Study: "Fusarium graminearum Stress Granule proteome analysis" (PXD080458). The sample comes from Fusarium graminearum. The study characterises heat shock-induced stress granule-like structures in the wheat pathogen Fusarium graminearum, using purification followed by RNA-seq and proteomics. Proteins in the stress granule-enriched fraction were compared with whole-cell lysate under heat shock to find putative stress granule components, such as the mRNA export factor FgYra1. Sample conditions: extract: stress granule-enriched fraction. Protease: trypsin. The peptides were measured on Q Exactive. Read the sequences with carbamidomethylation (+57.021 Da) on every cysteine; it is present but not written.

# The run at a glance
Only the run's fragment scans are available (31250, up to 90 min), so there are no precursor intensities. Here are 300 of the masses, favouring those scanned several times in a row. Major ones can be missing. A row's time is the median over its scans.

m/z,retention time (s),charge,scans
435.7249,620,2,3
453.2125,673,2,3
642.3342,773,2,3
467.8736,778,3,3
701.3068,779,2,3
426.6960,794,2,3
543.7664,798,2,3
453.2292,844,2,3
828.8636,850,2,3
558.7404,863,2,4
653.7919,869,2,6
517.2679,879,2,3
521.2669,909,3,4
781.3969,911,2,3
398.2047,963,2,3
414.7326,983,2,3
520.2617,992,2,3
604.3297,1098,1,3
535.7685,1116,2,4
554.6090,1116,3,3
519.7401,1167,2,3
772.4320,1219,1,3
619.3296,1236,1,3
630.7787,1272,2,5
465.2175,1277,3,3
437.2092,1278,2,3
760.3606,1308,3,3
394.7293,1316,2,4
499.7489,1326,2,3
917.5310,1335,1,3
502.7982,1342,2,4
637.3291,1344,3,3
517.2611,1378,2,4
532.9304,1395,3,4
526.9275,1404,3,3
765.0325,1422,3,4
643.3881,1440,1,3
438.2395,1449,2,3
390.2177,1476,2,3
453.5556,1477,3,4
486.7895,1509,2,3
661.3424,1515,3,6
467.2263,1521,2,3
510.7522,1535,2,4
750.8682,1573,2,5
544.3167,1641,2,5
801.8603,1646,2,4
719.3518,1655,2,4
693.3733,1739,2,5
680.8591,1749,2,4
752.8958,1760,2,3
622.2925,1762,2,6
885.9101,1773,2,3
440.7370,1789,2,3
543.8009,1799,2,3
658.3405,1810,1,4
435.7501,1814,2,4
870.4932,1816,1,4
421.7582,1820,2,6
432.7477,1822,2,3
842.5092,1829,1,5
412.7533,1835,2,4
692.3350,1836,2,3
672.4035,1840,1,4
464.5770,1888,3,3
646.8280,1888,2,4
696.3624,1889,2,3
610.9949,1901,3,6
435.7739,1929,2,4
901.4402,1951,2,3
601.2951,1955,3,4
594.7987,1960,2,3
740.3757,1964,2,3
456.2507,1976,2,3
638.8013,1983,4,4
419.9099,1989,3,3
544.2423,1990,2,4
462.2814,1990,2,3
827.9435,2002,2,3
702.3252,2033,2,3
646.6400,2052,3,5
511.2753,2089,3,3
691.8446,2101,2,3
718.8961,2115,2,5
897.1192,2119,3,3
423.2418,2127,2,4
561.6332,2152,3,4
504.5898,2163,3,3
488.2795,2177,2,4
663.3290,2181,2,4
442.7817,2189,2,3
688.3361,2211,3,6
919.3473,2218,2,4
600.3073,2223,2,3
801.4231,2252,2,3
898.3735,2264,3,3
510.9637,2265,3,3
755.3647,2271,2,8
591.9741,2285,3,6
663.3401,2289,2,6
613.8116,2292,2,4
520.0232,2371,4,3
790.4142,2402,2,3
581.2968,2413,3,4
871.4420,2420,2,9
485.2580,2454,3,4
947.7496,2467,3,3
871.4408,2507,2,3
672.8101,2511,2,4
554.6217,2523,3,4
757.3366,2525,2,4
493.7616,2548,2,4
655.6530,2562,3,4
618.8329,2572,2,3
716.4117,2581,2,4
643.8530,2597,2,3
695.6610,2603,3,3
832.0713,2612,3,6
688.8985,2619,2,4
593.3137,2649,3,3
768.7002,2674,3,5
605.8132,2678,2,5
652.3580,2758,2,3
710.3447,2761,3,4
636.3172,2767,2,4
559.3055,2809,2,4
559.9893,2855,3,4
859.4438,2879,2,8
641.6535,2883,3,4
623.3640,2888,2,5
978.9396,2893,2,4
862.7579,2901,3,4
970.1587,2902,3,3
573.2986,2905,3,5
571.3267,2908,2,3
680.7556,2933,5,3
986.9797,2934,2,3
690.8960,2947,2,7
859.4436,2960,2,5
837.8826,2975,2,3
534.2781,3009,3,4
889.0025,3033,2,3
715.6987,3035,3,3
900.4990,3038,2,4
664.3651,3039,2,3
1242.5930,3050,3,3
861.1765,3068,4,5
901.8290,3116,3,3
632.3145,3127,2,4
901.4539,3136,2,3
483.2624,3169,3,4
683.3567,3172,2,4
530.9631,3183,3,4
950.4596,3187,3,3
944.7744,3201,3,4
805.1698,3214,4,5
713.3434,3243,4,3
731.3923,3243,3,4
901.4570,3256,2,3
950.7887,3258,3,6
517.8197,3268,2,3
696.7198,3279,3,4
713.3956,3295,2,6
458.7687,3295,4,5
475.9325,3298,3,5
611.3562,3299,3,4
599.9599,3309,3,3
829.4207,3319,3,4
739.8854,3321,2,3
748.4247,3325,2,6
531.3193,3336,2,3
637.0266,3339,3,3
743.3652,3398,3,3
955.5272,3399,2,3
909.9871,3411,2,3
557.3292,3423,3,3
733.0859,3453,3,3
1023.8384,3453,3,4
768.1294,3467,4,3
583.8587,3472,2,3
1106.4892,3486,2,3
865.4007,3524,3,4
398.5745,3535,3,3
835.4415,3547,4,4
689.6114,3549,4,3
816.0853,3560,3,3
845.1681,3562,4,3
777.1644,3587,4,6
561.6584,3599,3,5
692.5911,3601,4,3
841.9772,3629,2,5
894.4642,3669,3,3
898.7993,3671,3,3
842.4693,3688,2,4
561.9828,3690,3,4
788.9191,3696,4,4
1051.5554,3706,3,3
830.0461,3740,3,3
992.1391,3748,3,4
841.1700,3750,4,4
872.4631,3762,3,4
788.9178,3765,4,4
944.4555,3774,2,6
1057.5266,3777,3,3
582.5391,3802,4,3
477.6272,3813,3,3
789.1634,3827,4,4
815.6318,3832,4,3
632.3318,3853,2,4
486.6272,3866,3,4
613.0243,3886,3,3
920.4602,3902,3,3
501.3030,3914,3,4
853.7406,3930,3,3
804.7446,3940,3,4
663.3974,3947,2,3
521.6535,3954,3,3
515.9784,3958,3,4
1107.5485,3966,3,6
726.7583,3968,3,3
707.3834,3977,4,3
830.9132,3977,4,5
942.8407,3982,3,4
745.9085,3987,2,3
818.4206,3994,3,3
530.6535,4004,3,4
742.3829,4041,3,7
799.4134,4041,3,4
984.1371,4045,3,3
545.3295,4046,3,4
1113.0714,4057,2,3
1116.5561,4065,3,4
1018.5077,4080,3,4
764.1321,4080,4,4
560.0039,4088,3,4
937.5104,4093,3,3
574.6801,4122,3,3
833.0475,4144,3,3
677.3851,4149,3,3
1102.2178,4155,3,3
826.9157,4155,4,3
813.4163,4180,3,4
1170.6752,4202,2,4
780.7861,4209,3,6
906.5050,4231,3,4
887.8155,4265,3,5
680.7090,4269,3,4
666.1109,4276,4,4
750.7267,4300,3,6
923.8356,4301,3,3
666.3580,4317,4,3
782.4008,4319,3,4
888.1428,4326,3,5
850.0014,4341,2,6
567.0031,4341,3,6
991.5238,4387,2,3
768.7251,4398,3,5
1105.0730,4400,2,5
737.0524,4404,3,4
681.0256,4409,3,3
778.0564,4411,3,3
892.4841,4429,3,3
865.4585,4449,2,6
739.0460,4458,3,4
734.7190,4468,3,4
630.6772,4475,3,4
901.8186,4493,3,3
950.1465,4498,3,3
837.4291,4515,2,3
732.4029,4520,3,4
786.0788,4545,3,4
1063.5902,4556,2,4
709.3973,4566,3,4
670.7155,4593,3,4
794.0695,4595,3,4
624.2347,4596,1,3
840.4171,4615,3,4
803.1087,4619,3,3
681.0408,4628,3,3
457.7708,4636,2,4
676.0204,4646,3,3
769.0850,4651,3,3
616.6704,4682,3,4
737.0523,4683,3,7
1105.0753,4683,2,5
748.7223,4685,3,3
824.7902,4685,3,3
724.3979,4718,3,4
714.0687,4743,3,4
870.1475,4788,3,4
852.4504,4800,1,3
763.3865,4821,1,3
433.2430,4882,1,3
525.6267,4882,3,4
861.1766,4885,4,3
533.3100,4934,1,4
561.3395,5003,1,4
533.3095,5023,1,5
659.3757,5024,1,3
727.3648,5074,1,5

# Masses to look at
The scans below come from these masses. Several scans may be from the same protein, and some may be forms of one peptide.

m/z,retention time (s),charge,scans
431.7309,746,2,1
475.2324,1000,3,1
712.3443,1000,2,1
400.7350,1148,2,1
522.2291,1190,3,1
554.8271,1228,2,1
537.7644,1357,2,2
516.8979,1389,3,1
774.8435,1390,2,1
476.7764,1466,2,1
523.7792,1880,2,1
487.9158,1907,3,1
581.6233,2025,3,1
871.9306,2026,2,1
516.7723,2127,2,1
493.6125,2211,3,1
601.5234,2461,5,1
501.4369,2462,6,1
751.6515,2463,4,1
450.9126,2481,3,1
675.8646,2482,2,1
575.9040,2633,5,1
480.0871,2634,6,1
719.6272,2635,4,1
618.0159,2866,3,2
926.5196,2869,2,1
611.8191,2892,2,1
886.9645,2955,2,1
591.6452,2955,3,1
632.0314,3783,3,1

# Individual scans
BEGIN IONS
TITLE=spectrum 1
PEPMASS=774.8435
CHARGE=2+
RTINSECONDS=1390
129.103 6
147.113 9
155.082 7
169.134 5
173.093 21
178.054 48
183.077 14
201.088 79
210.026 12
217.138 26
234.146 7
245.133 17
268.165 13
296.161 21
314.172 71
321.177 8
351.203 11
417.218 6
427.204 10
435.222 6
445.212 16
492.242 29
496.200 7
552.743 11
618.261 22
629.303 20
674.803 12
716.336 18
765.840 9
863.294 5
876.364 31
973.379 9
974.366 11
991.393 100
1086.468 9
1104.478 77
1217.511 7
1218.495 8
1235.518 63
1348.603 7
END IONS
Ion assignments:
y1 147.11
y2 234.15
y3 321.18
y4 435.22
y5 492.24
y6 629.30
y7 716.34
y8 876.36
y9 991.39
y9++ 496.20
y10 1104.48
y10++ 552.74
y11 1235.52
y11++ 618.26
y12 1348.60
y12++ 674.80
b2 201.09
b3 314.17
b4 445.21
y1-H2O 129.10
y9-H2O 973.38
y9-NH3 974.37
y10-H2O 1086.47
y11-H2O 1217.51
y11-NH3 1218.50
b2-H2O 183.08
b3-H2O 296.16
b4-H2O 427.20
a2 173.09
a4 417.22
precursor-H2O++ 765.84
int(IM-CO) 217.14
int(IM) 245.13
Assignment: EAIMIDCSHGNSSK
Estimated confidence: high, 99%
From: Phospho-2-dehydro-3-deoxyheptonate aldolase (FUG_LOCUS829, A0A4E9D1C3, Gibberella zeae)

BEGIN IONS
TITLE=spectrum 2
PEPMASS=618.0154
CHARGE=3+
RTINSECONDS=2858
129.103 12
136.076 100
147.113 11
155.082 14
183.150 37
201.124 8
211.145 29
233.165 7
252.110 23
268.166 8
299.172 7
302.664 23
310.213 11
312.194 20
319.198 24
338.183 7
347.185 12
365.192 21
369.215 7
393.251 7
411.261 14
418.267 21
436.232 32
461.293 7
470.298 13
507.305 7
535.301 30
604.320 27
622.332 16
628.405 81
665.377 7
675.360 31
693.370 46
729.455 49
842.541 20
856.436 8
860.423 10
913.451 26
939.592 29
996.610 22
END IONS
Ion assignments:
y1 147.11
y3 319.20
y4 418.27
y6 628.41
y7 729.46
y8 842.54
y9 939.59
y9++ 470.30
y10 996.61
b2 252.11
b3 365.19
b4 436.23
b5 535.30
b6 622.33
b7 693.37
b7++ 347.19
b8 856.44
b9 913.45
y1-H2O 129.10
y2-NH3 201.12
y9-H2O++ 461.29
b6-H2O 604.32
b6-H2O++ 302.66
b7-H2O 675.36
b7-H2O++ 338.18
a5 507.31
a7 665.38
int(GP) 155.08
int(PL-CO) 183.15
int(PL) 211.15
int(GPL) 268.17
int(NIA) 299.17
int(PIV) 310.21
int(PLT) 312.19
int(GPLT) 369.22
int(TPIV) 411.26
immonium Y 136.08
Assignment: HNIAVSAYGPLTPIVTAK
Estimated confidence: high, 99%
From: NADP-dependent oxidoreductase domain-containing protein (FUG_LOCUS356229, A0A4E9E2L3, Gibberella zeae)

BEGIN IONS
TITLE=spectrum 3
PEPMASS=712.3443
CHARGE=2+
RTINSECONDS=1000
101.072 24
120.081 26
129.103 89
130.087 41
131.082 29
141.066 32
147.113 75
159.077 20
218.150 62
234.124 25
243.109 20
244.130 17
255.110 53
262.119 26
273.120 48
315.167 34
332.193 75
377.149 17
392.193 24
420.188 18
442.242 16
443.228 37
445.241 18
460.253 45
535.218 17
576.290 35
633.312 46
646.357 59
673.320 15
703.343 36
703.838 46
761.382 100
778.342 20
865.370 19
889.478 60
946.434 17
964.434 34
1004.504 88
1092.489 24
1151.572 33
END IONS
Ion assignments:
y1 147.11
y2 218.15
y3 332.19
y4 460.25
y6 646.36
y7 761.38
y8 889.48
y8++ 445.24
y9 1004.50
y10 1151.57
y10++ 576.29
y11++ 633.31
b2 159.08
b3 273.12
b4 420.19
b5 535.22
b7 778.34
b8 865.37
b9 964.43
b10 1092.49
y1-H2O 129.10
y1-NH3 130.09
y3-NH3 315.17
y4-H2O 442.24
y4-NH3 443.23
b2-H2O 141.07
b3-H2O 255.11
b9-H2O 946.43
a2 131.08
a4 392.19
precursor-H2O++ 703.34
precursor-NH3++ 703.84
int(NF-CO) 234.12
int(QN) 243.11
int(DK) 244.13
int(NF) 262.12
int(NFD) 377.15
immonium Q 101.07
immonium F 120.08
Assignment: GTNFDKDSVQNAK
Estimated confidence: high, 99%
From: Phospho-2-dehydro-3-deoxyheptonate aldolase (FUG_LOCUS829, A0A4E9D1C3, Gibberella zeae)

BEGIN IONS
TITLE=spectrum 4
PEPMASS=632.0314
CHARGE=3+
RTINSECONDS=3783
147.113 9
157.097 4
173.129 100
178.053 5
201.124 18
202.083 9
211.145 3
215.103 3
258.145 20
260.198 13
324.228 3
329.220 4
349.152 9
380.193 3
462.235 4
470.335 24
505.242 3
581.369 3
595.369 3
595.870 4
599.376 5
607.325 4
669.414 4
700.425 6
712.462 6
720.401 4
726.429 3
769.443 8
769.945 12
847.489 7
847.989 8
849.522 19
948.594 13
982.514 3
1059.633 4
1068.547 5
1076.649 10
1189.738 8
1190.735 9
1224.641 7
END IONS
Ion assignments:
y1 147.11
y2 260.20
y4 470.34
y5 599.38
y6 712.46
y7 849.52
y8 948.59
y9 1076.65
y10 1189.74
y10++ 595.37
y13++ 769.44
y15++ 847.49
b2 201.12
b3 258.15
y5-H2O 581.37
a2 173.13
int(GV) 157.10
int(SN) 202.08
int(PI) 211.15
int(PIL) 324.23
int(SNF) 349.15
int(HLE) 380.19
int(SNFL) 462.24
y10++ 13C 595.87
y13++ 13C 769.95
y15++ 13C 847.99
y10 13C 1190.74
Assignment: SIGVSNFLQVHLEPILK
Estimated confidence: high, 99%
From: NADP-dependent oxidoreductase domain-containing protein (FUG_LOCUS356229, A0A4E9E2L3, Gibberella zeae)

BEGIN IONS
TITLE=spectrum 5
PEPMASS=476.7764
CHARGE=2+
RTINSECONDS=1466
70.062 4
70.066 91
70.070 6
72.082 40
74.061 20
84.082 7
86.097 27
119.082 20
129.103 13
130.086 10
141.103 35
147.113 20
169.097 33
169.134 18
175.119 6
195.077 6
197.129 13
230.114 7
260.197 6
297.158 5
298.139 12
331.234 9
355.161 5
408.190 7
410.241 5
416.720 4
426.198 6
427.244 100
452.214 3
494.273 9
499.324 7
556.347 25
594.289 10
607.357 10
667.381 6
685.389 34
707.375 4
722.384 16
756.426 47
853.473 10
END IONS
Ion assignments:
y1 147.11
y2 260.20
y3 331.23
y5 499.32
y6 556.35
y7 685.39
y8 756.43
y9 853.47
y9++ 427.24
b2 197.13
y1-H2O 129.10
y1-NH3 130.09
y7-H2O 667.38
a2 169.13
int(PA-CO) 141.10
int(PA) 169.10
int(GPAA) 297.16
int(PAE) 298.14
int(PAEG) 355.16
int(PAEGP) 452.21
immonium P 70.07
immonium V 72.08
immonium K-NH3 84.08
immonium L/I 86.10
Assignment: VPAEGPAALK
Estimated confidence: high, 99%
From: Phospho-2-dehydro-3-deoxyheptonate aldolase (FUG_LOCUS829, A0A4E9D1C3, Gibberella zeae)

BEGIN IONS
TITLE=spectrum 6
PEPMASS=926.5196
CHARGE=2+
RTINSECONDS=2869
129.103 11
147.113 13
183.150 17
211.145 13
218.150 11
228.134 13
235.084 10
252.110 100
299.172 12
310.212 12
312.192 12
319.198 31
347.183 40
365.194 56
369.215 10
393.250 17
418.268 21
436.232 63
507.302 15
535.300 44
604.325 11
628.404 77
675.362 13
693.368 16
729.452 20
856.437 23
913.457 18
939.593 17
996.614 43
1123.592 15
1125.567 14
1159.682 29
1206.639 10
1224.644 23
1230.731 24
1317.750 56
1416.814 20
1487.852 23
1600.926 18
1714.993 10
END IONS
Same neutral mass as scan 2, at another charge and at about the same time. Recurring here: that scan's b9, y1, y3, y4, y6, y7, y9 and y10.
Ion assignments:
y1 147.11
y2 218.15
y3 319.20
y4 418.27
y6 628.40
y7 729.45
y9 939.59
y10 996.61
y11 1159.68
y13 1317.75
y14 1416.81
y15 1487.85
y16 1600.93
y17 1714.99
b2 252.11
b3 365.19
b4 436.23
b5 535.30
b7 693.37
b8 856.44
b9 913.46
b11 1123.59
b12 1224.64
y1-H2O 129.10
b2-NH3 235.08
b3-H2O 347.18
b6-H2O 604.33
b7-H2O 675.36
b12-H2O 1206.64
a5 507.30
int(PL-CO) 183.15
int(PL) 211.15
int(NI) 228.13
int(NIA) 299.17
int(PIV) 310.21
int(PLT) 312.19
int(GPLT) 369.22
Assignment: HNIAVSAYGPLTPIVTAK
Estimated confidence: high, 99%
From: NADP-dependent oxidoreductase domain-containing protein (FUG_LOCUS356229, A0A4E9E2L3, Gibberella zeae)

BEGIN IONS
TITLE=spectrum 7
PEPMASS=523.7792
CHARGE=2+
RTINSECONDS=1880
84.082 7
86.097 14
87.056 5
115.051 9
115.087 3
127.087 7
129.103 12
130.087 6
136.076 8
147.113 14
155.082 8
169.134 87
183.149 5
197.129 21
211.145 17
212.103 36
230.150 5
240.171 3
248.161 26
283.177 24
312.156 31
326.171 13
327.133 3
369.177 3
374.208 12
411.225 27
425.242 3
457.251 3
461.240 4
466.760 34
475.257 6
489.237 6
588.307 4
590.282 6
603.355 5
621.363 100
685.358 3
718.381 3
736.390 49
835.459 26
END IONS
Ion assignments:
y1 147.11
y2 248.16
y3 411.23
y5 621.36
y6 736.39
y7 835.46
y8++ 466.76
b2 115.05
b3 212.10
y1-H2O 129.10
y1-NH3 130.09
y2-H2O 230.15
y5-H2O 603.36
y6-H2O 718.38
a2 87.06
int(GP-CO) 127.09
int(GP) 155.08
int(PV-CO) 169.13
int(PL-CO) 183.15
int(PV) 197.13
int(PL) 211.15
int(PVD) 312.16
int(DPL) 326.17
int(GPVD) 369.18
int(PLY) 374.21
int(VDPL) 425.24
int(PLYT) 475.26
int(DPLY) 489.24
int(PVDPLY) 685.36
immonium K-NH3 84.08
immonium L/I 86.10
immonium Y 136.08
Assignment: GGPVDPLYTK
Estimated confidence: high, 99%
From: NADP-dependent oxidoreductase domain-containing protein (FUG_LOCUS356229, A0A4E9E2L3, Gibberella zeae)

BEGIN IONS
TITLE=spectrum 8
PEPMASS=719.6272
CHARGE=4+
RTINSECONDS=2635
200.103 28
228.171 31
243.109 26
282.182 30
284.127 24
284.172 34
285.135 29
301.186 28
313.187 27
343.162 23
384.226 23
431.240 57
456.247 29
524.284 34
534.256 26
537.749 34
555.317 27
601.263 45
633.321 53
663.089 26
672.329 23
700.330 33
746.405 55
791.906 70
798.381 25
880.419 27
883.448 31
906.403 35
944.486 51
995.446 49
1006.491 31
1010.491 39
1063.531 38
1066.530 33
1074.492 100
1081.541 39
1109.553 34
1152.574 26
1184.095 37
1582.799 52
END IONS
Ion assignments:
y2 284.17
y3 431.24
y8 944.49
y9 1081.54
y13 1582.80
y13++ 791.91
y16++ 1006.49
y22+++ 883.45
b2 228.17
y9-H2O 1063.53
int(PAI) 282.18
int(PAINQ) 524.28
int(QIEY) 534.26
Assignment: VKPAINQIEYHPYLQHGDLLDFHK
Estimated confidence: fairly high, 90%
From: NADP-dependent oxidoreductase domain-containing protein (FUG_LOCUS356229, A0A4E9E2L3, Gibberella zeae)

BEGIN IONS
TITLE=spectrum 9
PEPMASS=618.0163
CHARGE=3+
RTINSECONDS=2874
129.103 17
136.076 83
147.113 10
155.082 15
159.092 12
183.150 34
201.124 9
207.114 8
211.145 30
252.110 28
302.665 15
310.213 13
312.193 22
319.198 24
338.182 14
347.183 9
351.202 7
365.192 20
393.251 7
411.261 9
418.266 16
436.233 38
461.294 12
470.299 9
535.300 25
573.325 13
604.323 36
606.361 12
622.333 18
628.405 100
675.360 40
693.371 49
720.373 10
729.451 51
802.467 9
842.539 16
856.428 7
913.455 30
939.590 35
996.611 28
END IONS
Same neutral mass as scan 6, at another charge and at about the same time. Recurring here: that scan's b9, y1, y3, y4, y6, y7, y9 and y10.
Ion assignments:
y1 147.11
y3 319.20
y4 418.27
y6 628.41
y7 729.45
y8 842.54
y9 939.59
y9++ 470.30
y10 996.61
b2 252.11
b3 365.19
b4 436.23
b5 535.30
b6 622.33
b7 693.37
b7++ 347.18
b8 856.43
b9 913.46
y1-H2O 129.10
y2-NH3 201.12
y9-H2O++ 461.29
b6-H2O 604.32
b6-H2O++ 302.67
b7-H2O 675.36
b7-H2O++ 338.18
int(GP) 155.08
int(PL-CO) 183.15
int(PL) 211.15
int(PIV) 310.21
int(PLT) 312.19
int(TPIV) 411.26
immonium Y 136.08
Assignment: HNIAVSAYGPLTPIVTAK
Estimated confidence: high, 99%
From: NADP-dependent oxidoreductase domain-containing protein (FUG_LOCUS356229, A0A4E9E2L3, Gibberella zeae)

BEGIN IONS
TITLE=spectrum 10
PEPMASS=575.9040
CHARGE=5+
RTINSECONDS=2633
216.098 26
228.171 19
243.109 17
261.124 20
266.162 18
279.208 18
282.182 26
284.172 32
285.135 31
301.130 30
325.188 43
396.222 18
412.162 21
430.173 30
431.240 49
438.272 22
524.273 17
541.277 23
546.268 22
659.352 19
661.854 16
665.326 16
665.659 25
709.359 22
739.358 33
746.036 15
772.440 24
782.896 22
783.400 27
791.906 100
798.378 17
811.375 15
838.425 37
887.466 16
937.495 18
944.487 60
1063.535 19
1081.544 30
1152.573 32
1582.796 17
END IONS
Same neutral mass as scan 8, at another charge and at about the same time. Recurring here: scan 8's b2, y2, y3, y8, y9, y13 and y13++.
Ion assignments:
y2 284.17
y3 431.24
y4 546.27
y5 659.35
y6 772.44
y7 887.47
y8 944.49
y9 1081.54
y9++ 541.28
y11++ 661.85
y13 1582.80
y13++ 791.91
b2 228.17
y2-H2O 266.16
y9-H2O 1063.54
y13-H2O++ 782.90
y13-NH3++ 783.40
int(NQ) 243.11
int(PY) 261.12
int(PAI) 282.18
int(FH) 285.14
int(YH) 301.13
int(PAIN) 396.22
int(EYH-H2O) 412.16
int(EYH) 430.17
Assignment: VKPAINQIEYHPYLQHGDLLDFHK
Estimated confidence: fairly high, 90%
From: NADP-dependent oxidoreductase domain-containing protein (FUG_LOCUS356229, A0A4E9E2L3, Gibberella zeae)

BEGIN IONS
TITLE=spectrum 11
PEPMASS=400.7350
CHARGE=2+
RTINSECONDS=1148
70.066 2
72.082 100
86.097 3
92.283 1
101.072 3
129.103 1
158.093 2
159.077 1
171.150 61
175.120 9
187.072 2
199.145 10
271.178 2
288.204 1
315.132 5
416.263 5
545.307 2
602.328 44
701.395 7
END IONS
Ion assignments:
y1 175.12
y2 288.20
y3 416.26
y4 545.31
y5 602.33
y6 701.40
b2 199.15
y1-NH3 158.09
y2-NH3 271.18
a2 171.15
int(GE-CO) 159.08
int(GE) 187.07
int(GEQ) 315.13
immonium V 72.08
immonium L/I 86.10
immonium Q 101.07
Assignment: VVGEQLR
Estimated confidence: high, 99%
From: Phospho-2-dehydro-3-deoxyheptonate aldolase (FUG_LOCUS829, A0A4E9D1C3, Gibberella zeae)

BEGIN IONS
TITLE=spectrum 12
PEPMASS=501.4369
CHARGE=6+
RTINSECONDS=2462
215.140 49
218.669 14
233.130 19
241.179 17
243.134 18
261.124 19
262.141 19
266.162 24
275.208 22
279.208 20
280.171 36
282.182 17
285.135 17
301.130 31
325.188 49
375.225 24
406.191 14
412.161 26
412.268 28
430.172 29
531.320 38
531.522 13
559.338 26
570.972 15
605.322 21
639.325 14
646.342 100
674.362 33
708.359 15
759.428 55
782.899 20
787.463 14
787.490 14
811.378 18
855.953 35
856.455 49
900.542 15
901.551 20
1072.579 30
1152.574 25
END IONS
Compared with scan 10, this peptide measures about 128.09 Da heavier. Moved by the same mass, divided by the ion's charge: that scan's y2 to 412.27 (y3 here), y3 to 559.34 (y4 here), y4 to 674.36 (y5 here), y8 to 1072.58 (y9 here), y9++ to 605.32 (y10++ here).
Ion assignments:
y2 275.21
y3 412.27
y4 559.34
y4++ 280.17
y5 674.36
y9 1072.58
y10++ 605.32
y14++ 855.95
y14+++ 570.97
int(PAI) 282.18
int(EYH-H2O) 412.16
int(EYH) 430.17
int(PYLQH) 639.33
y14++ 13C 856.46
Assignment: VKPAINQIEYHPYLQHGDLLDFHKK
Estimated confidence: fairly high, 90%
From: NADP-dependent oxidoreductase domain-containing protein (FUG_LOCUS356229, A0A4E9E2L3, Gibberella zeae)

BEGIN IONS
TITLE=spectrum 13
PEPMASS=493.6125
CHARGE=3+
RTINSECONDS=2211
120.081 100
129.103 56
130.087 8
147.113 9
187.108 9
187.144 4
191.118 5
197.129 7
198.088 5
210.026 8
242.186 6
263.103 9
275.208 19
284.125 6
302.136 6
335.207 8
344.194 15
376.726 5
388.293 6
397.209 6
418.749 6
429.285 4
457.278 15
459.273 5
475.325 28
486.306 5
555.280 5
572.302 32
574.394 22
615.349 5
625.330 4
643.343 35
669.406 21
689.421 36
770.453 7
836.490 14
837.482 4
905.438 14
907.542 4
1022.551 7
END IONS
Ion assignments:
y1 147.11
y2 275.21
y3 388.29
y4 475.33
y5 574.39
y6 689.42
y7 836.49
y7++ 418.75
y9 1022.55
b4 344.19
b5 457.28
b6 572.30
b7 643.34
b9 905.44
y1-H2O 129.10
y1-NH3 130.09
b6-NH3 555.28
b7-H2O 625.33
a5 429.29
a7 615.35
int(VS) 187.11
int(LK) 242.19
int(FD) 263.10
int(DVS-H2O) 284.13
int(DVS) 302.14
immonium F 120.08
Assignment: KGSAIDAFDVSLKK
Estimated confidence: high, 99%
From: NADP-dependent oxidoreductase domain-containing protein (FUG_LOCUS356229, A0A4E9E2L3, Gibberella zeae)

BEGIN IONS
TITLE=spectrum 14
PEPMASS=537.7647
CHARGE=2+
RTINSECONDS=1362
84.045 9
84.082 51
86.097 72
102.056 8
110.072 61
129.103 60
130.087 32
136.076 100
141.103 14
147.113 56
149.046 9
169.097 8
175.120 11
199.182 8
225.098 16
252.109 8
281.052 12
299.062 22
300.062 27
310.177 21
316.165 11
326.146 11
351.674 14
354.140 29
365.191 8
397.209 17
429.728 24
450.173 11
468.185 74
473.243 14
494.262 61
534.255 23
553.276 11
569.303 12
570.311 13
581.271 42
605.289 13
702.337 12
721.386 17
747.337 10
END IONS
Ion assignments:
y1 147.11
y2 310.18
y3 397.21
y4 494.26
y6 721.39
y7++ 429.73
y8++ 473.24
b3 354.14
b4 468.19
b5 581.27
y1-H2O 129.10
y1-NH3 130.09
b4-H2O 450.17
b7-H2O 747.34
a1 102.06
a3 326.15
a5 553.28
int(SH) 225.10
int(HN) 252.11
int(HNI) 365.19
immonium K-NH3 84.08
immonium L/I 86.10
immonium H 110.07
immonium Y 136.08
Assignment: [Acetyl]-SSHNIPSYK
Estimated confidence: high, 99%
From: NADP-dependent oxidoreductase domain-containing protein (FUG_LOCUS356229, A0A4E9E2L3, Gibberella zeae)

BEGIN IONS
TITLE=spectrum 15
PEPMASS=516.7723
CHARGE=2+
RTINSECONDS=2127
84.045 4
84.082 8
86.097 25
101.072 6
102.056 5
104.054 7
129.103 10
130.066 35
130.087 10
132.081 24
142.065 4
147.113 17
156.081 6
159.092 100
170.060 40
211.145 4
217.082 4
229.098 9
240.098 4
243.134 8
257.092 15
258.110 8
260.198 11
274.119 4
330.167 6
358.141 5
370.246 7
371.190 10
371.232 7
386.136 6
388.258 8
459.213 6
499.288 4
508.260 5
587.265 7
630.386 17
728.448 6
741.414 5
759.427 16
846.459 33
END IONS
Ion assignments:
y1 147.11
y2 260.20
y3 388.26
y5 630.39
y6 759.43
y7 846.46
b2 274.12
y1-H2O 129.10
y1-NH3 130.09
y3-H2O 370.25
y3-NH3 371.23
y4-H2O 499.29
y6-H2O 741.41
precursor-NH3++ 508.26
int(SE) 217.08
int(EQ-H2O) 240.10
int(EL) 243.13
int(EQ) 258.11
int(SEL) 330.17
int(SELE) 459.21
immonium E-H2O 84.05
immonium K-NH3 84.08
immonium L/I 86.10
immonium Q 101.07
immonium E 102.06
immonium W 159.09
Assignment: WSELEQIK
Estimated confidence: high, 99%
From: NADP-dependent oxidoreductase domain-containing protein (FUG_LOCUS356229, A0A4E9E2L3, Gibberella zeae)

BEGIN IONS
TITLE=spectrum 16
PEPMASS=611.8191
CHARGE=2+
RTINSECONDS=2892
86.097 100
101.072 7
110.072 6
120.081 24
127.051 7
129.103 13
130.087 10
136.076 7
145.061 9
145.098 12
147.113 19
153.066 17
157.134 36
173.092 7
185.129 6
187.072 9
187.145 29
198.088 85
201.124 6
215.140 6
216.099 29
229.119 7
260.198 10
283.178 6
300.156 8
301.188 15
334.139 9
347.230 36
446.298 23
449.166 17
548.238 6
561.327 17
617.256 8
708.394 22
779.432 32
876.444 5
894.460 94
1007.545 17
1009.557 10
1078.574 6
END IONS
Ion assignments:
y1 147.11
y2 260.20
y3 347.23
y4 446.30
y5 561.33
y6 708.39
y7 779.43
y8 894.46
y9 1007.55
y10 1078.57
b2 145.06
b3 216.10
y1-H2O 129.10
y1-NH3 130.09
y8-H2O 876.44
b2-H2O 127.05
b3-H2O 198.09
int(AI-CO) 157.13
int(AI) 185.13
int(DA) 187.07
int(SL) 201.12
int(ID) 229.12
int(AID) 300.16
int(DAF) 334.14
int(DAFD) 449.17
immonium L/I 86.10
immonium F 120.08
Assignment: GSAIDAFDVSLK
Estimated confidence: high, 99%
From: NADP-dependent oxidoreductase domain-containing protein (FUG_LOCUS356229, A0A4E9E2L3, Gibberella zeae)

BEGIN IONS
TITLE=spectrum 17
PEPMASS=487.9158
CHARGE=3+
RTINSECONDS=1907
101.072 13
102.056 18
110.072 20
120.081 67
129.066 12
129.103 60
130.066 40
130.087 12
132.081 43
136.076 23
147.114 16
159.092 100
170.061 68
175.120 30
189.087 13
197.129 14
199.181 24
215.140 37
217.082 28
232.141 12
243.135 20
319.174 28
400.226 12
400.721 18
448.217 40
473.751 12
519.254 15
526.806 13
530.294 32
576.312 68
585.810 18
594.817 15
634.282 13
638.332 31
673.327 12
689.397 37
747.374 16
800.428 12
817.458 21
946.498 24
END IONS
Against scan 15, this peptide measures about 429.20 Da heavier. Moved by the same mass: that scan's y1 to 576.31 (y5 here), y2 to 689.40 (y6 here), y3 to 817.46 (y7 here).
Ion assignments:
y1 175.12
y2 232.14
y3 319.17
y4 448.22
y5 576.31
y6 689.40
y7 817.46
y8 946.50
y8++ 473.75
y9++ 530.29
y10++ 594.82
y11++ 638.33
y7-NH3 800.43
y7-H2O++ 400.23
y7-NH3++ 400.72
y10-H2O++ 585.81
int(SE-CO) 189.09
int(EL-CO) 215.14
int(SE) 217.08
int(EL) 243.14
immonium Q 101.07
immonium E 102.06
immonium W 159.09
Assignment: WSELEQIKESGR
Estimated confidence: high, 99%
From: NADP-dependent oxidoreductase domain-containing protein (FUG_LOCUS356229, A0A4E9E2L3, Gibberella zeae)

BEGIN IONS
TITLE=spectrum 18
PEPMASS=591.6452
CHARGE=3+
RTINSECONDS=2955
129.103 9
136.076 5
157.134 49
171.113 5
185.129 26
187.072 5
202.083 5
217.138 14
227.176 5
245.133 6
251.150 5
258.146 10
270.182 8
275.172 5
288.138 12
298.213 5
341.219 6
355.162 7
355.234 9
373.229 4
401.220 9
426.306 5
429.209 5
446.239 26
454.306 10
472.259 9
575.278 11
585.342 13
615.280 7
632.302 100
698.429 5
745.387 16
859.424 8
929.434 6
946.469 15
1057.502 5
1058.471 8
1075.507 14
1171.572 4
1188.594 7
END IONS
Ion assignments:
y2 275.17
y4 446.24
y5 575.28
y5++ 288.14
y6 632.30
y7 745.39
y8 859.42
y9 946.47
y10 1075.51
y11 1188.59
b2 185.13
b3 298.21
b4 355.23
b5 454.31
b6 585.34
b7 698.43
y1-H2O 129.10
y2-NH3 258.15
y4-NH3 429.21
y6-NH3 615.28
y9-NH3 929.43
y10-H2O 1057.50
y10-NH3 1058.47
y11-NH3 1171.57
a2 157.13
a5 426.31
int(IG) 171.11
int(GE) 187.07
int(SN) 202.08
int(MI-CO) 217.14
int(II) 227.18
int(MI) 245.13
int(IGV) 270.18
int(IGVM) 401.22
Assignment: AIIGVMIESNIGEGNQK
Estimated confidence: high, 99%
From: Phospho-2-dehydro-3-deoxyheptonate aldolase (FUG_LOCUS829, A0A4E9D1C3, Gibberella zeae)

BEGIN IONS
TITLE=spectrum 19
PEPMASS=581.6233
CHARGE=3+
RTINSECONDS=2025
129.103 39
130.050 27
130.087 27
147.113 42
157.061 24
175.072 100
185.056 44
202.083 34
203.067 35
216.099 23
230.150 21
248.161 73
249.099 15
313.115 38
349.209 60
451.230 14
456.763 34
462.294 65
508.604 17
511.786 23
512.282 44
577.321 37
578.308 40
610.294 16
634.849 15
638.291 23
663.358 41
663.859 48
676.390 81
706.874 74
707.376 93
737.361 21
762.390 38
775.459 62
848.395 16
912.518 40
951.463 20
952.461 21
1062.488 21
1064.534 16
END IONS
Ion assignments:
y1 147.11
y2 248.16
y3 349.21
y4 462.29
y5 577.32
y6 676.39
y7 775.46
y8 912.52
y8++ 456.76
y10++ 578.31
y11++ 634.85
y12++ 663.36
y13++ 706.87
b2 203.07
y1-H2O 129.10
y1-NH3 130.09
y2-H2O 230.15
y9-H2O++ 511.79
y9-NH3++ 512.28
y14-NH3++ 762.39
b2-H2O 185.06
b3-H2O 313.12
a2 175.07
int(SQ) 216.10
int(HVVD) 451.23
y12++ 13C 663.86
y13++ 13C 707.38
Assignment: DSQSGLDQHVVDITTK
Estimated confidence: high, 99%
From: NADP-dependent oxidoreductase domain-containing protein (FUG_LOCUS356229, A0A4E9E2L3, Gibberella zeae)

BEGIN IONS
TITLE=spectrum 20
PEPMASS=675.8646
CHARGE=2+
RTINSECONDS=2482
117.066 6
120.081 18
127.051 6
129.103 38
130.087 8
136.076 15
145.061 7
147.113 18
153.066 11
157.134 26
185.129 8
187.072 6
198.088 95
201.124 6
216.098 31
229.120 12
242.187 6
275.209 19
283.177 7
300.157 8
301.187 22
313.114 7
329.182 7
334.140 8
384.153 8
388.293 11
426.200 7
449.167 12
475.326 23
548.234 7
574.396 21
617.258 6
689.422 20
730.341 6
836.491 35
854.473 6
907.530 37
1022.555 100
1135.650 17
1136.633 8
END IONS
Against scan 16, the neutral mass is about 128.09 Da heavier. Shared peaks include scan 16's b2, b3 and y1. Moved by the same mass: that scan's y2 to 388.29 (y3 here), y3 to 475.33 (y4 here), y4 to 574.40 (y5 here), y5 to 689.42 (y6 here), y6 to 836.49 (y7 here).
Ion assignments:
y1 147.11
y2 275.21
y3 388.29
y4 475.33
y5 574.40
y6 689.42
y7 836.49
y8 907.53
y9 1022.56
y10 1135.65
b2 145.06
b3 216.10
b4 329.18
y1-H2O 129.10
y1-NH3 130.09
b2-H2O 127.05
b3-H2O 198.09
b5-H2O 426.20
a2 117.07
a4 301.19
int(AI-CO) 157.13
int(AI) 185.13
int(DA) 187.07
int(SL) 201.12
int(ID) 229.12
int(LK) 242.19
int(AID) 300.16
int(DAF) 334.14
int(DAFD) 449.17
immonium F 120.08
Assignment: GSAIDAFDVSLKK
Estimated confidence: high, 99%
From: NADP-dependent oxidoreductase domain-containing protein (FUG_LOCUS356229, A0A4E9E2L3, Gibberella zeae)

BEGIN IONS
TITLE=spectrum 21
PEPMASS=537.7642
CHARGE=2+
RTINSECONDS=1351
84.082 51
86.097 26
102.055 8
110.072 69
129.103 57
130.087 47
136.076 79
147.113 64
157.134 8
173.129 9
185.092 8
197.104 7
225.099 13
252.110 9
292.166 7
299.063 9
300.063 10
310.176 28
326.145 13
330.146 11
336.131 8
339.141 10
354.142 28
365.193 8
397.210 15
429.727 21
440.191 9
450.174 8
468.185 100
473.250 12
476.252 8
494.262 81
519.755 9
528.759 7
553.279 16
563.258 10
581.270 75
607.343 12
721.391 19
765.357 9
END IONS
The same precursor as scan 14 and at about the same time. Shared peaks include scan 14's b5, y1, y2, y3, y4, y6, y7++ and y8++.
Ion assignments:
y1 147.11
y2 310.18
y3 397.21
y4 494.26
y5 607.34
y6 721.39
y7++ 429.73
y8++ 473.25
b3 354.14
b4 468.19
b5 581.27
b7 765.36
y1-H2O 129.10
y1-NH3 130.09
y2-H2O 292.17
y4-H2O 476.25
b3-H2O 336.13
b4-H2O 450.17
b5-H2O 563.26
a1 102.06
a3 326.15
a4 440.19
precursor-H2O++ 528.76
int(PS) 185.09
int(SH-CO) 197.10
int(SH) 225.10
int(HN) 252.11
int(SHN) 339.14
int(HNI) 365.19
immonium K-NH3 84.08
immonium L/I 86.10
immonium H 110.07
immonium Y 136.08
Assignment: [Acetyl]-SSHNIPSYK
Estimated confidence: high, 99%
From: NADP-dependent oxidoreductase domain-containing protein (FUG_LOCUS356229, A0A4E9E2L3, Gibberella zeae)

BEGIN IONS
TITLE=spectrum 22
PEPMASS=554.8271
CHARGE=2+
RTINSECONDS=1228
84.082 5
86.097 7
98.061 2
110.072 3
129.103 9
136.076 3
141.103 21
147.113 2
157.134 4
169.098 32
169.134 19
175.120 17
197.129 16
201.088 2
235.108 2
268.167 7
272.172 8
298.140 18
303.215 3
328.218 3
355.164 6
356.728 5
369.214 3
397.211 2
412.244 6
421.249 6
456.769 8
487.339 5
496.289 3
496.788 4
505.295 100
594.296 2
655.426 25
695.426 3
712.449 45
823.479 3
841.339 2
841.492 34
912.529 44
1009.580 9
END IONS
Against scan 5, this peptide measures about 156.10 Da heavier. Shared peaks include scan 5's b2. Shifted by that mass: that scan's y1 to 303.22 (y2 here), y3 to 487.34 (y4 here), y5 to 655.43 (y6 here), y6 to 712.45 (y7 here), y7 to 841.49 (y8 here).
Ion assignments:
y1 175.12
y2 303.22
y4 487.34
y6 655.43
y6++ 328.22
y7 712.45
y7++ 356.73
y8 841.49
y8++ 421.25
y9 912.53
y9++ 456.77
y10 1009.58
y10++ 505.30
b2 197.13
b3 268.17
b4 397.21
y7-NH3 695.43
y8-H2O 823.48
y8-H2O++ 412.24
y10-H2O++ 496.29
a2 169.13
a4 369.21
int(PA-CO) 141.10
int(PA) 169.10
int(AE) 201.09
int(PAE) 298.14
int(PAEG) 355.16
immonium K-NH3 84.08
immonium L/I 86.10
y10-H2O++ 13C 496.79
Assignment: VPAEGPAALKR
Estimated confidence: high, 99%
From: Phospho-2-dehydro-3-deoxyheptonate aldolase (FUG_LOCUS829, A0A4E9D1C3, Gibberella zeae)

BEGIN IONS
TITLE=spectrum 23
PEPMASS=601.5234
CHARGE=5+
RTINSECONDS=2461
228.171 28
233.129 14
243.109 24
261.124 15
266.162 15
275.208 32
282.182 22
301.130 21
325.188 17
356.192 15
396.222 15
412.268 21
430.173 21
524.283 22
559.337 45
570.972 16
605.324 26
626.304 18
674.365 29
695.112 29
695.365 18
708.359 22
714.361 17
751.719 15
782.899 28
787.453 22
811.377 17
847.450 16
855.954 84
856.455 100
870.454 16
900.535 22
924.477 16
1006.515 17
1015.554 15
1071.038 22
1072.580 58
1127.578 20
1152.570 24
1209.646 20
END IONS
Same neutral mass as scan 12, in a different charge state and at about the same time. Recurring here: that scan's y2, y3, y4, y5, y9, y10++, y14++ and y14+++.
Ion assignments:
y2 275.21
y3 412.27
y4 559.34
y5 674.37
y6 787.45
y7 900.54
y8 1015.55
y9 1072.58
y10 1209.65
y10++ 605.32
y14++ 855.95
y14+++ 570.97
y15++ 924.48
y18+++ 751.72
b2 228.17
y14-NH3++ 847.45
int(PY-CO) 233.13
int(NQ) 243.11
int(PY) 261.12
int(HK) 266.16
int(PAI) 282.18
int(YH) 301.13
int(INQ) 356.19
int(PAIN) 396.22
int(EYH) 430.17
int(PAINQ) 524.28
y14++ 13C 856.46
Assignment: VKPAINQIEYHPYLQHGDLLDFHKK
Estimated confidence: high, 99%
From: NADP-dependent oxidoreductase domain-containing protein (FUG_LOCUS356229, A0A4E9E2L3, Gibberella zeae)

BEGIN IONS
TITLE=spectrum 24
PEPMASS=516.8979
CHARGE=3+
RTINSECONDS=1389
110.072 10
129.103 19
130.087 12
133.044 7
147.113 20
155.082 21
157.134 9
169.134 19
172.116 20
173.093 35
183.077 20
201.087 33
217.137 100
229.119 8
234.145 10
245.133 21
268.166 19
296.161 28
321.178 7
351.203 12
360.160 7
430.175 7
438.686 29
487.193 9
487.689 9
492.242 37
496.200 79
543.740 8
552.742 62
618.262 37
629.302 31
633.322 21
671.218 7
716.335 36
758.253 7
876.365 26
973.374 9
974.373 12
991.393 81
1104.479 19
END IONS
Same neutral mass as scan 1, in a different charge state and at about the same time. Recurring here: scan 1's y6, y7, y8, y9, y9++, y10, y10++ and y11++.
Ion assignments:
y1 147.11
y2 234.15
y3 321.18
y5 492.24
y6 629.30
y7 716.34
y8 876.37
y8++ 438.69
y9 991.39
y9++ 496.20
y10 1104.48
y10++ 552.74
y11++ 618.26
b2 201.09
y1-H2O 129.10
y1-NH3 130.09
y8-NH3++ 430.18
y9-H2O 973.37
y9-NH3 974.37
y9-H2O++ 487.19
y9-NH3++ 487.69
y10-H2O++ 543.74
b2-H2O 183.08
b3-H2O 296.16
a2 173.09
int(IM-CO) 217.14
int(ID) 229.12
int(IM) 245.13
int(MID) 360.16
immonium H 110.07
immonium C(cam) 133.04
Assignment: EAIMIDCSHGNSSK
Estimated confidence: high, 99%
From: Phospho-2-dehydro-3-deoxyheptonate aldolase (FUG_LOCUS829, A0A4E9D1C3, Gibberella zeae)

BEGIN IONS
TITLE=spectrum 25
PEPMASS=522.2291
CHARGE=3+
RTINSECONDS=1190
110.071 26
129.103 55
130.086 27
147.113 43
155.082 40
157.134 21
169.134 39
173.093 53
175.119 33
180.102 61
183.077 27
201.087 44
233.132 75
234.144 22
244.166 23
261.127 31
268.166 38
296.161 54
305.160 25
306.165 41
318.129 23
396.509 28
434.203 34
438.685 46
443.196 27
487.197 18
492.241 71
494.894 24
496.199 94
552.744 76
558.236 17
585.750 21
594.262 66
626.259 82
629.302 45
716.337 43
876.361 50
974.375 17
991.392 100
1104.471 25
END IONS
Against scan 1, this peptide measures about 15.99 Da heavier. Recurring here: that scan's y5, y6, y7, y8, y9, y9++, y10 and y10++. Shifted by that mass, divided by the ion's charge: scan 1's y11++ to 626.26.
Ion assignments:
y1 147.11
y2 234.14
y5 492.24
y6 629.30
y7 716.34
y8 876.36
y8++ 438.69
y9 991.39
y9++ 496.20
y10 1104.47
y10++ 552.74
y11++ 626.26
b2 201.09
y1-H2O 129.10
y1-NH3 130.09
y9-NH3 974.38
y9-H2O++ 487.20
y11-CH4SO++ 594.26
b2-H2O 183.08
b3-H2O 296.16
b4-H2O 443.20
a2 173.09
int(IM[Oxidation]-CO) 233.13
int(IM[Oxidation]) 261.13
immonium H 110.07
Assignment: EAIM[Oxidation]IDCSHGNSSK
Estimated confidence: high, 99%
From: Phospho-2-dehydro-3-deoxyheptonate aldolase (FUG_LOCUS829, A0A4E9D1C3, Gibberella zeae)

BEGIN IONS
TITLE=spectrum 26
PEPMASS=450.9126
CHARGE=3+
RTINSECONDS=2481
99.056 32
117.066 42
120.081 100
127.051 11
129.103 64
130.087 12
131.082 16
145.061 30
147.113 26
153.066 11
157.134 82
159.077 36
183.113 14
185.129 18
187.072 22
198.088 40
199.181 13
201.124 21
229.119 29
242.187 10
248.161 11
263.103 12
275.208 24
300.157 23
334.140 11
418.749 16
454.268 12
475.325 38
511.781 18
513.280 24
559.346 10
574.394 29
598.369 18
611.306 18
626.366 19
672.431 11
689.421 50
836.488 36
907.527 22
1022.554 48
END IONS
The same neutral mass as scan 20, at another charge and at about the same time. Recurring here: that scan's y1, y2, y4, y5, y6, y7, y8 and y9.
Ion assignments:
y1 147.11
y2 275.21
y4 475.33
y5 574.39
y6 689.42
y7 836.49
y7++ 418.75
y8 907.53
y8++ 454.27
y9 1022.55
y9++ 511.78
b2 145.06
y1-H2O 129.10
y1-NH3 130.09
b2-H2O 127.05
b3-H2O 198.09
a2 117.07
int(SA-CO) 131.08
int(AI-CO) 157.13
int(SA) 159.08
int(SL-H2O) 183.11
int(AI) 185.13
int(DA) 187.07
int(SL) 201.12
int(ID) 229.12
int(LK) 242.19
int(FD) 263.10
int(AID) 300.16
int(DAF) 334.14
immonium F 120.08
Assignment: GSAIDAFDVSLKK
Estimated confidence: high, 99%
From: NADP-dependent oxidoreductase domain-containing protein (FUG_LOCUS356229, A0A4E9E2L3, Gibberella zeae)

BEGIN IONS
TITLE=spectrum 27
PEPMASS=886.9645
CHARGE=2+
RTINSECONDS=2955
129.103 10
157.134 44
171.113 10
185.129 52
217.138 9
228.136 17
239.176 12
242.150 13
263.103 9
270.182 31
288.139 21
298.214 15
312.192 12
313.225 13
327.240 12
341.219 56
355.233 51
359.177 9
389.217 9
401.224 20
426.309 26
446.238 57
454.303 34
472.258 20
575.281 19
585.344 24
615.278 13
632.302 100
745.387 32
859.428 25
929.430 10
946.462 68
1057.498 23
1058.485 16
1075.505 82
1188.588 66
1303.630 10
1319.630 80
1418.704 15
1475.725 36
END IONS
Same neutral mass as scan 18, at another charge and at about the same time. Shared peaks include that scan's y4, y5, y6, y7, y8, y9, y10 and y11.
Ion assignments:
y3 389.22
y4 446.24
y5 575.28
y6 632.30
y7 745.39
y8 859.43
y9 946.46
y10 1075.51
y11 1188.59
y12 1319.63
y13 1418.70
y14 1475.73
b2 185.13
b3 298.21
b4 355.23
b5 454.30
b6 585.34
y1-H2O 129.10
y6-NH3 615.28
y9-NH3 929.43
y10-H2O 1057.50
y10-NH3 1058.49
a2 157.13
a4 327.24
a5 426.31
int(IG) 171.11
int(NI) 228.14
int(IGV) 270.18
int(GVM) 288.14
int(IGVM) 401.22
Assignment: AIIGVMIESNIGEGNQK
Estimated confidence: high, 99%
From: Phospho-2-dehydro-3-deoxyheptonate aldolase (FUG_LOCUS829, A0A4E9D1C3, Gibberella zeae)

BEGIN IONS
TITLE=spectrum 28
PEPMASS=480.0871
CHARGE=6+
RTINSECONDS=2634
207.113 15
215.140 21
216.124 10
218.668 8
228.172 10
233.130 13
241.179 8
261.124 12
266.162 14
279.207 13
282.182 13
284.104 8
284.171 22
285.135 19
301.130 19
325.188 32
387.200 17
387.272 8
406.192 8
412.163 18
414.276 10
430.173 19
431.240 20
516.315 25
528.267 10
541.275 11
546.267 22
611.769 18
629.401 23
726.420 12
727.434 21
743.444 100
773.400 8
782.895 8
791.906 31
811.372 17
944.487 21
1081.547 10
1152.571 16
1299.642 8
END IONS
The same neutral mass as scan 8, at another charge and at about the same time. Shared peaks include scan 8's b2, y2, y3, y8, y9 and y13++.
Ion assignments:
y2 284.17
y3 431.24
y3++ 216.12
y4 546.27
y8 944.49
y9 1081.55
y9++ 541.28
y13++ 791.91
y13+++ 528.27
b2 228.17
y2-H2O 266.16
y13-H2O++ 782.90
int(PAI) 282.18
int(EYH-H2O) 412.16
int(EYH) 430.17
Assignment: VKPAINQIEYHPYLQHGDLLDFHK
Estimated confidence: fairly high, 90%
From: NADP-dependent oxidoreductase domain-containing protein (FUG_LOCUS356229, A0A4E9E2L3, Gibberella zeae)

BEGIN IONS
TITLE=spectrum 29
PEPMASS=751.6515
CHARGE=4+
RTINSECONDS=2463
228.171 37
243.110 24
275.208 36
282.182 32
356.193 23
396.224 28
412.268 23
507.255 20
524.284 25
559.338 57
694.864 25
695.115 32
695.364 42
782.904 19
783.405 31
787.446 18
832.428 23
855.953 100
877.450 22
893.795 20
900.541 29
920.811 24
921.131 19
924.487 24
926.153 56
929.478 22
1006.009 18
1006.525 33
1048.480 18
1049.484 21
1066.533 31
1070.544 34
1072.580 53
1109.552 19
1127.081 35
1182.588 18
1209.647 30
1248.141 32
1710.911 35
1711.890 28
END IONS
The same neutral mass as scan 12, in a different charge state and at about the same time. Shared peaks include scan 12's y2, y3, y4, y9 and y14++.
Ion assignments:
y2 275.21
y3 412.27
y4 559.34
y6 787.45
y7 900.54
y9 1072.58
y10 1209.65
y14 1710.91
y14++ 855.95
y15++ 924.49
y16++ 1006.01
y17++ 1070.54
y18++ 1127.08
y20++ 1248.14
y20+++ 832.43
y22+++ 893.80
y23+++ 926.15
y23++++ 694.86
b2 228.17
y19-NH3++ 1182.59
int(NQ) 243.11
int(PAI) 282.18
int(INQ) 356.19
int(PAIN) 396.22
int(PAINQ) 524.28
y23++++ 13C 695.12
y23++++ 13C2 695.36
Assignment: VKPAINQIEYHPYLQHGDLLDFHKK
Estimated confidence: high, 99%
From: NADP-dependent oxidoreductase domain-containing protein (FUG_LOCUS356229, A0A4E9E2L3, Gibberella zeae)

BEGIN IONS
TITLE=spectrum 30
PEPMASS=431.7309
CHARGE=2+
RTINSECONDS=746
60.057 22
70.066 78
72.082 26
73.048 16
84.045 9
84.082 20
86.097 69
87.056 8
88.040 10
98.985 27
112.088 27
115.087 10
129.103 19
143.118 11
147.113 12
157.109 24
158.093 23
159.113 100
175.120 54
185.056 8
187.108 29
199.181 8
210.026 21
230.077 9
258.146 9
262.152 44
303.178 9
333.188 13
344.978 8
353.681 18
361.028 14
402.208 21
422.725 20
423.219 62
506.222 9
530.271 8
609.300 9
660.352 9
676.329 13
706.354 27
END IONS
Ion assignments:
y1 175.12
y3 333.19
y5 609.30
y6 706.35
y6++ 353.68
b4 530.27
y1-H2O 157.11
y1-NH3 158.09
precursor-H2O++ 422.73
precursor-NH3++ 423.22
immonium P 70.07
immonium E-H2O 84.05
immonium R-NH3 112.09
Assignment: RPFESAR
Estimated confidence: high, 99%
From: Uncharacterized protein (FUG_LOCUS251697, A0A2H3GTJ5, Gibberella zeae)

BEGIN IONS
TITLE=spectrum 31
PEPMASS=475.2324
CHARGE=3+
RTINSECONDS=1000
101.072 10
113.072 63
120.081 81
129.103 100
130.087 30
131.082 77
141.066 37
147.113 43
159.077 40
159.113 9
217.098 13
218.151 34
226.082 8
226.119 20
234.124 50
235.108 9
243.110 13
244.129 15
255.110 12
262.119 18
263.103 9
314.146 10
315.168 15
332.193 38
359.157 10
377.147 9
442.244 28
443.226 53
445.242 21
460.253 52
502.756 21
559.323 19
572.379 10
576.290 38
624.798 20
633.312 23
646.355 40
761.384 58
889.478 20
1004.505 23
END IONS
Same neutral mass as scan 3, in a different charge state and at about the same time. Recurring here: that scan's y4, y6, y7, y8, y8++, y9, y10++ and y11++.
Ion assignments:
y1 147.11
y2 218.15
y3 332.19
y4 460.25
y5 559.32
y6 646.36
y7 761.38
y8 889.48
y8++ 445.24
y9 1004.51
y9++ 502.76
y10++ 576.29
y11++ 633.31
b2 159.08
y1-H2O 129.10
y1-NH3 130.09
y3-NH3 315.17
y4-H2O 442.24
y4-NH3 443.23
y11-NH3++ 624.80
b2-H2O 141.07
b3-H2O 255.11
a2 131.08
int(NF-CO) 234.12
int(FD-CO) 235.11
int(QN) 243.11
int(DK) 244.13
int(NF) 262.12
int(FD) 263.10
int(QNA) 314.15
int(DKD) 359.16
int(NFD) 377.15
immonium Q 101.07
immonium F 120.08
Assignment: GTNFDKDSVQNAK
Estimated confidence: high, 99%
From: Phospho-2-dehydro-3-deoxyheptonate aldolase (FUG_LOCUS829, A0A4E9D1C3, Gibberella zeae)

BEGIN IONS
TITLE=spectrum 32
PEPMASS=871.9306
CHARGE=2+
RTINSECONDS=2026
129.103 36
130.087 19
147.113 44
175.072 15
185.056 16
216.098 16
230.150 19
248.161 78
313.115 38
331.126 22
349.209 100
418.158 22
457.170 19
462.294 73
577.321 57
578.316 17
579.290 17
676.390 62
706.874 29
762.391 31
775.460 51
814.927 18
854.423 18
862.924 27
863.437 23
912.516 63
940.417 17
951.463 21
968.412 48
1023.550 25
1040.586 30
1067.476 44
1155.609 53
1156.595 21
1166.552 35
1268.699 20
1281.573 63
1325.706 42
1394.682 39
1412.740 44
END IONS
The same neutral mass as scan 19, at another charge and at about the same time. Shared peaks include scan 19's y2, y3, y4, y5, y6, y7, y8 and y13++.
Ion assignments:
y1 147.11
y2 248.16
y3 349.21
y4 462.29
y5 577.32
y6 676.39
y7 775.46
y8 912.52
y9 1040.59
y10 1155.61
y11 1268.70
y12 1325.71
y13 1412.74
y13++ 706.87
b3 331.13
b4 418.16
b9 968.41
b10 1067.48
b11 1166.55
b12 1281.57
y1-H2O 129.10
y1-NH3 130.09
y2-H2O 230.15
y9-NH3 1023.55
y14-NH3++ 762.39
b2-H2O 185.06
b3-H2O 313.12
b5-H2O 457.17
a2 175.07
a9 940.42
precursor-H2O++ 862.92
int(SQ) 216.10
Assignment: DSQSGLDQHVVDITTK
Estimated confidence: high, 99%
From: NADP-dependent oxidoreductase domain-containing protein (FUG_LOCUS356229, A0A4E9E2L3, Gibberella zeae)

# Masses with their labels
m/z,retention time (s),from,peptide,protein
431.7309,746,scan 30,RPFESAR,Uncharacterized protein (A0A2H3GTJ5)
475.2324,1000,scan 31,GTNFDKDSVQNAK,Phospho-2-dehydro-3-deoxyheptonate aldolase (A0A4E9D1C3)
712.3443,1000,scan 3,GTNFDKDSVQNAK,Phospho-2-dehydro-3-deoxyheptonate aldolase (A0A4E9D1C3)
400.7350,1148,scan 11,VVGEQLR,Phospho-2-dehydro-3-deoxyheptonate aldolase (A0A4E9D1C3)
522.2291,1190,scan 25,EAIM[Oxidation]IDCSHGNSSK,Phospho-2-dehydro-3-deoxyheptonate aldolase (A0A4E9D1C3)
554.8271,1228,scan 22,VPAEGPAALKR,Phospho-2-dehydro-3-deoxyheptonate aldolase (A0A4E9D1C3)
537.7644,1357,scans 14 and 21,[Acetyl]-SSHNIPSYK,NADP-dependent oxidoreductase domain-containing protein (A0A4E9E2L3)
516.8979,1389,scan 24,EAIMIDCSHGNSSK,Phospho-2-dehydro-3-deoxyheptonate aldolase (A0A4E9D1C3)
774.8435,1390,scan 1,EAIMIDCSHGNSSK,Phospho-2-dehydro-3-deoxyheptonate aldolase (A0A4E9D1C3)
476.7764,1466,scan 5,VPAEGPAALK,Phospho-2-dehydro-3-deoxyheptonate aldolase (A0A4E9D1C3)
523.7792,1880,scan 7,GGPVDPLYTK,NADP-dependent oxidoreductase domain-containing protein (A0A4E9E2L3)
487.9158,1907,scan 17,WSELEQIKESGR,NADP-dependent oxidoreductase domain-containing protein (A0A4E9E2L3)
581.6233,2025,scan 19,DSQSGLDQHVVDITTK,NADP-dependent oxidoreductase domain-containing protein (A0A4E9E2L3)
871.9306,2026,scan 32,DSQSGLDQHVVDITTK,NADP-dependent oxidoreductase domain-containing protein (A0A4E9E2L3)
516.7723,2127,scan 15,WSELEQIK,NADP-dependent oxidoreductase domain-containing protein (A0A4E9E2L3)
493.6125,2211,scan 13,KGSAIDAFDVSLKK,NADP-dependent oxidoreductase domain-containing protein (A0A4E9E2L3)
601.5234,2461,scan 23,VKPAINQIEYHPYLQHGDLLDFHKK,NADP-dependent oxidoreductase domain-containing protein (A0A4E9E2L3)
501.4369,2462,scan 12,VKPAINQIEYHPYLQHGDLLDFHKK,NADP-dependent oxidoreductase domain-containing protein (A0A4E9E2L3)
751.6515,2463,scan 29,VKPAINQIEYHPYLQHGDLLDFHKK,NADP-dependent oxidoreductase domain-containing protein (A0A4E9E2L3)
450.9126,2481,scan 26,GSAIDAFDVSLKK,NADP-dependent oxidoreductase domain-containing protein (A0A4E9E2L3)
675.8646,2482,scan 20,GSAIDAFDVSLKK,NADP-dependent oxidoreductase domain-containing protein (A0A4E9E2L3)
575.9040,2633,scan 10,VKPAINQIEYHPYLQHGDLLDFHK,NADP-dependent oxidoreductase domain-containing protein (A0A4E9E2L3)
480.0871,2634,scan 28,VKPAINQIEYHPYLQHGDLLDFHK,NADP-dependent oxidoreductase domain-containing protein (A0A4E9E2L3)
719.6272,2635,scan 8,VKPAINQIEYHPYLQHGDLLDFHK,NADP-dependent oxidoreductase domain-containing protein (A0A4E9E2L3)
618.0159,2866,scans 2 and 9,HNIAVSAYGPLTPIVTAK,NADP-dependent oxidoreductase domain-containing protein (A0A4E9E2L3)
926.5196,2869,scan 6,HNIAVSAYGPLTPIVTAK,NADP-dependent oxidoreductase domain-containing protein (A0A4E9E2L3)
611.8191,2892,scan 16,GSAIDAFDVSLK,NADP-dependent oxidoreductase domain-containing protein (A0A4E9E2L3)
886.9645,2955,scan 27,AIIGVMIESNIGEGNQK,Phospho-2-dehydro-3-deoxyheptonate aldolase (A0A4E9D1C3)
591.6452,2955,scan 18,AIIGVMIESNIGEGNQK,Phospho-2-dehydro-3-deoxyheptonate aldolase (A0A4E9D1C3)
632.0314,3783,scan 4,SIGVSNFLQVHLEPILK,NADP-dependent oxidoreductase domain-containing protein (A0A4E9E2L3)

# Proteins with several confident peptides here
- Scans 1, 3, 5, 11, 18, 22, 24, 25, 27 and 31: 6 peptides of Phospho-2-dehydro-3-deoxyheptonate aldolase (FUG_LOCUS829, A0A4E9D1C3, Gibberella zeae). These scans cover residues 240-252, 262-275, 286-292 and 297-324 of its 358 residues.
- Scans 2, 4, 6, 7, 8, 9, 10, 12, 13, 14, 15, 16, 17, 19, 20, 21, 23, 26, 28, 29 and 32: 12 peptides of NADP-dependent oxidoreductase domain-containing protein (FUG_LOCUS356229, A0A4E9E2L3, Gibberella zeae). These scans cover residues 2-10, 45-60, 99-112, 139-150, 153-169 and 173-225 of its 302 residues.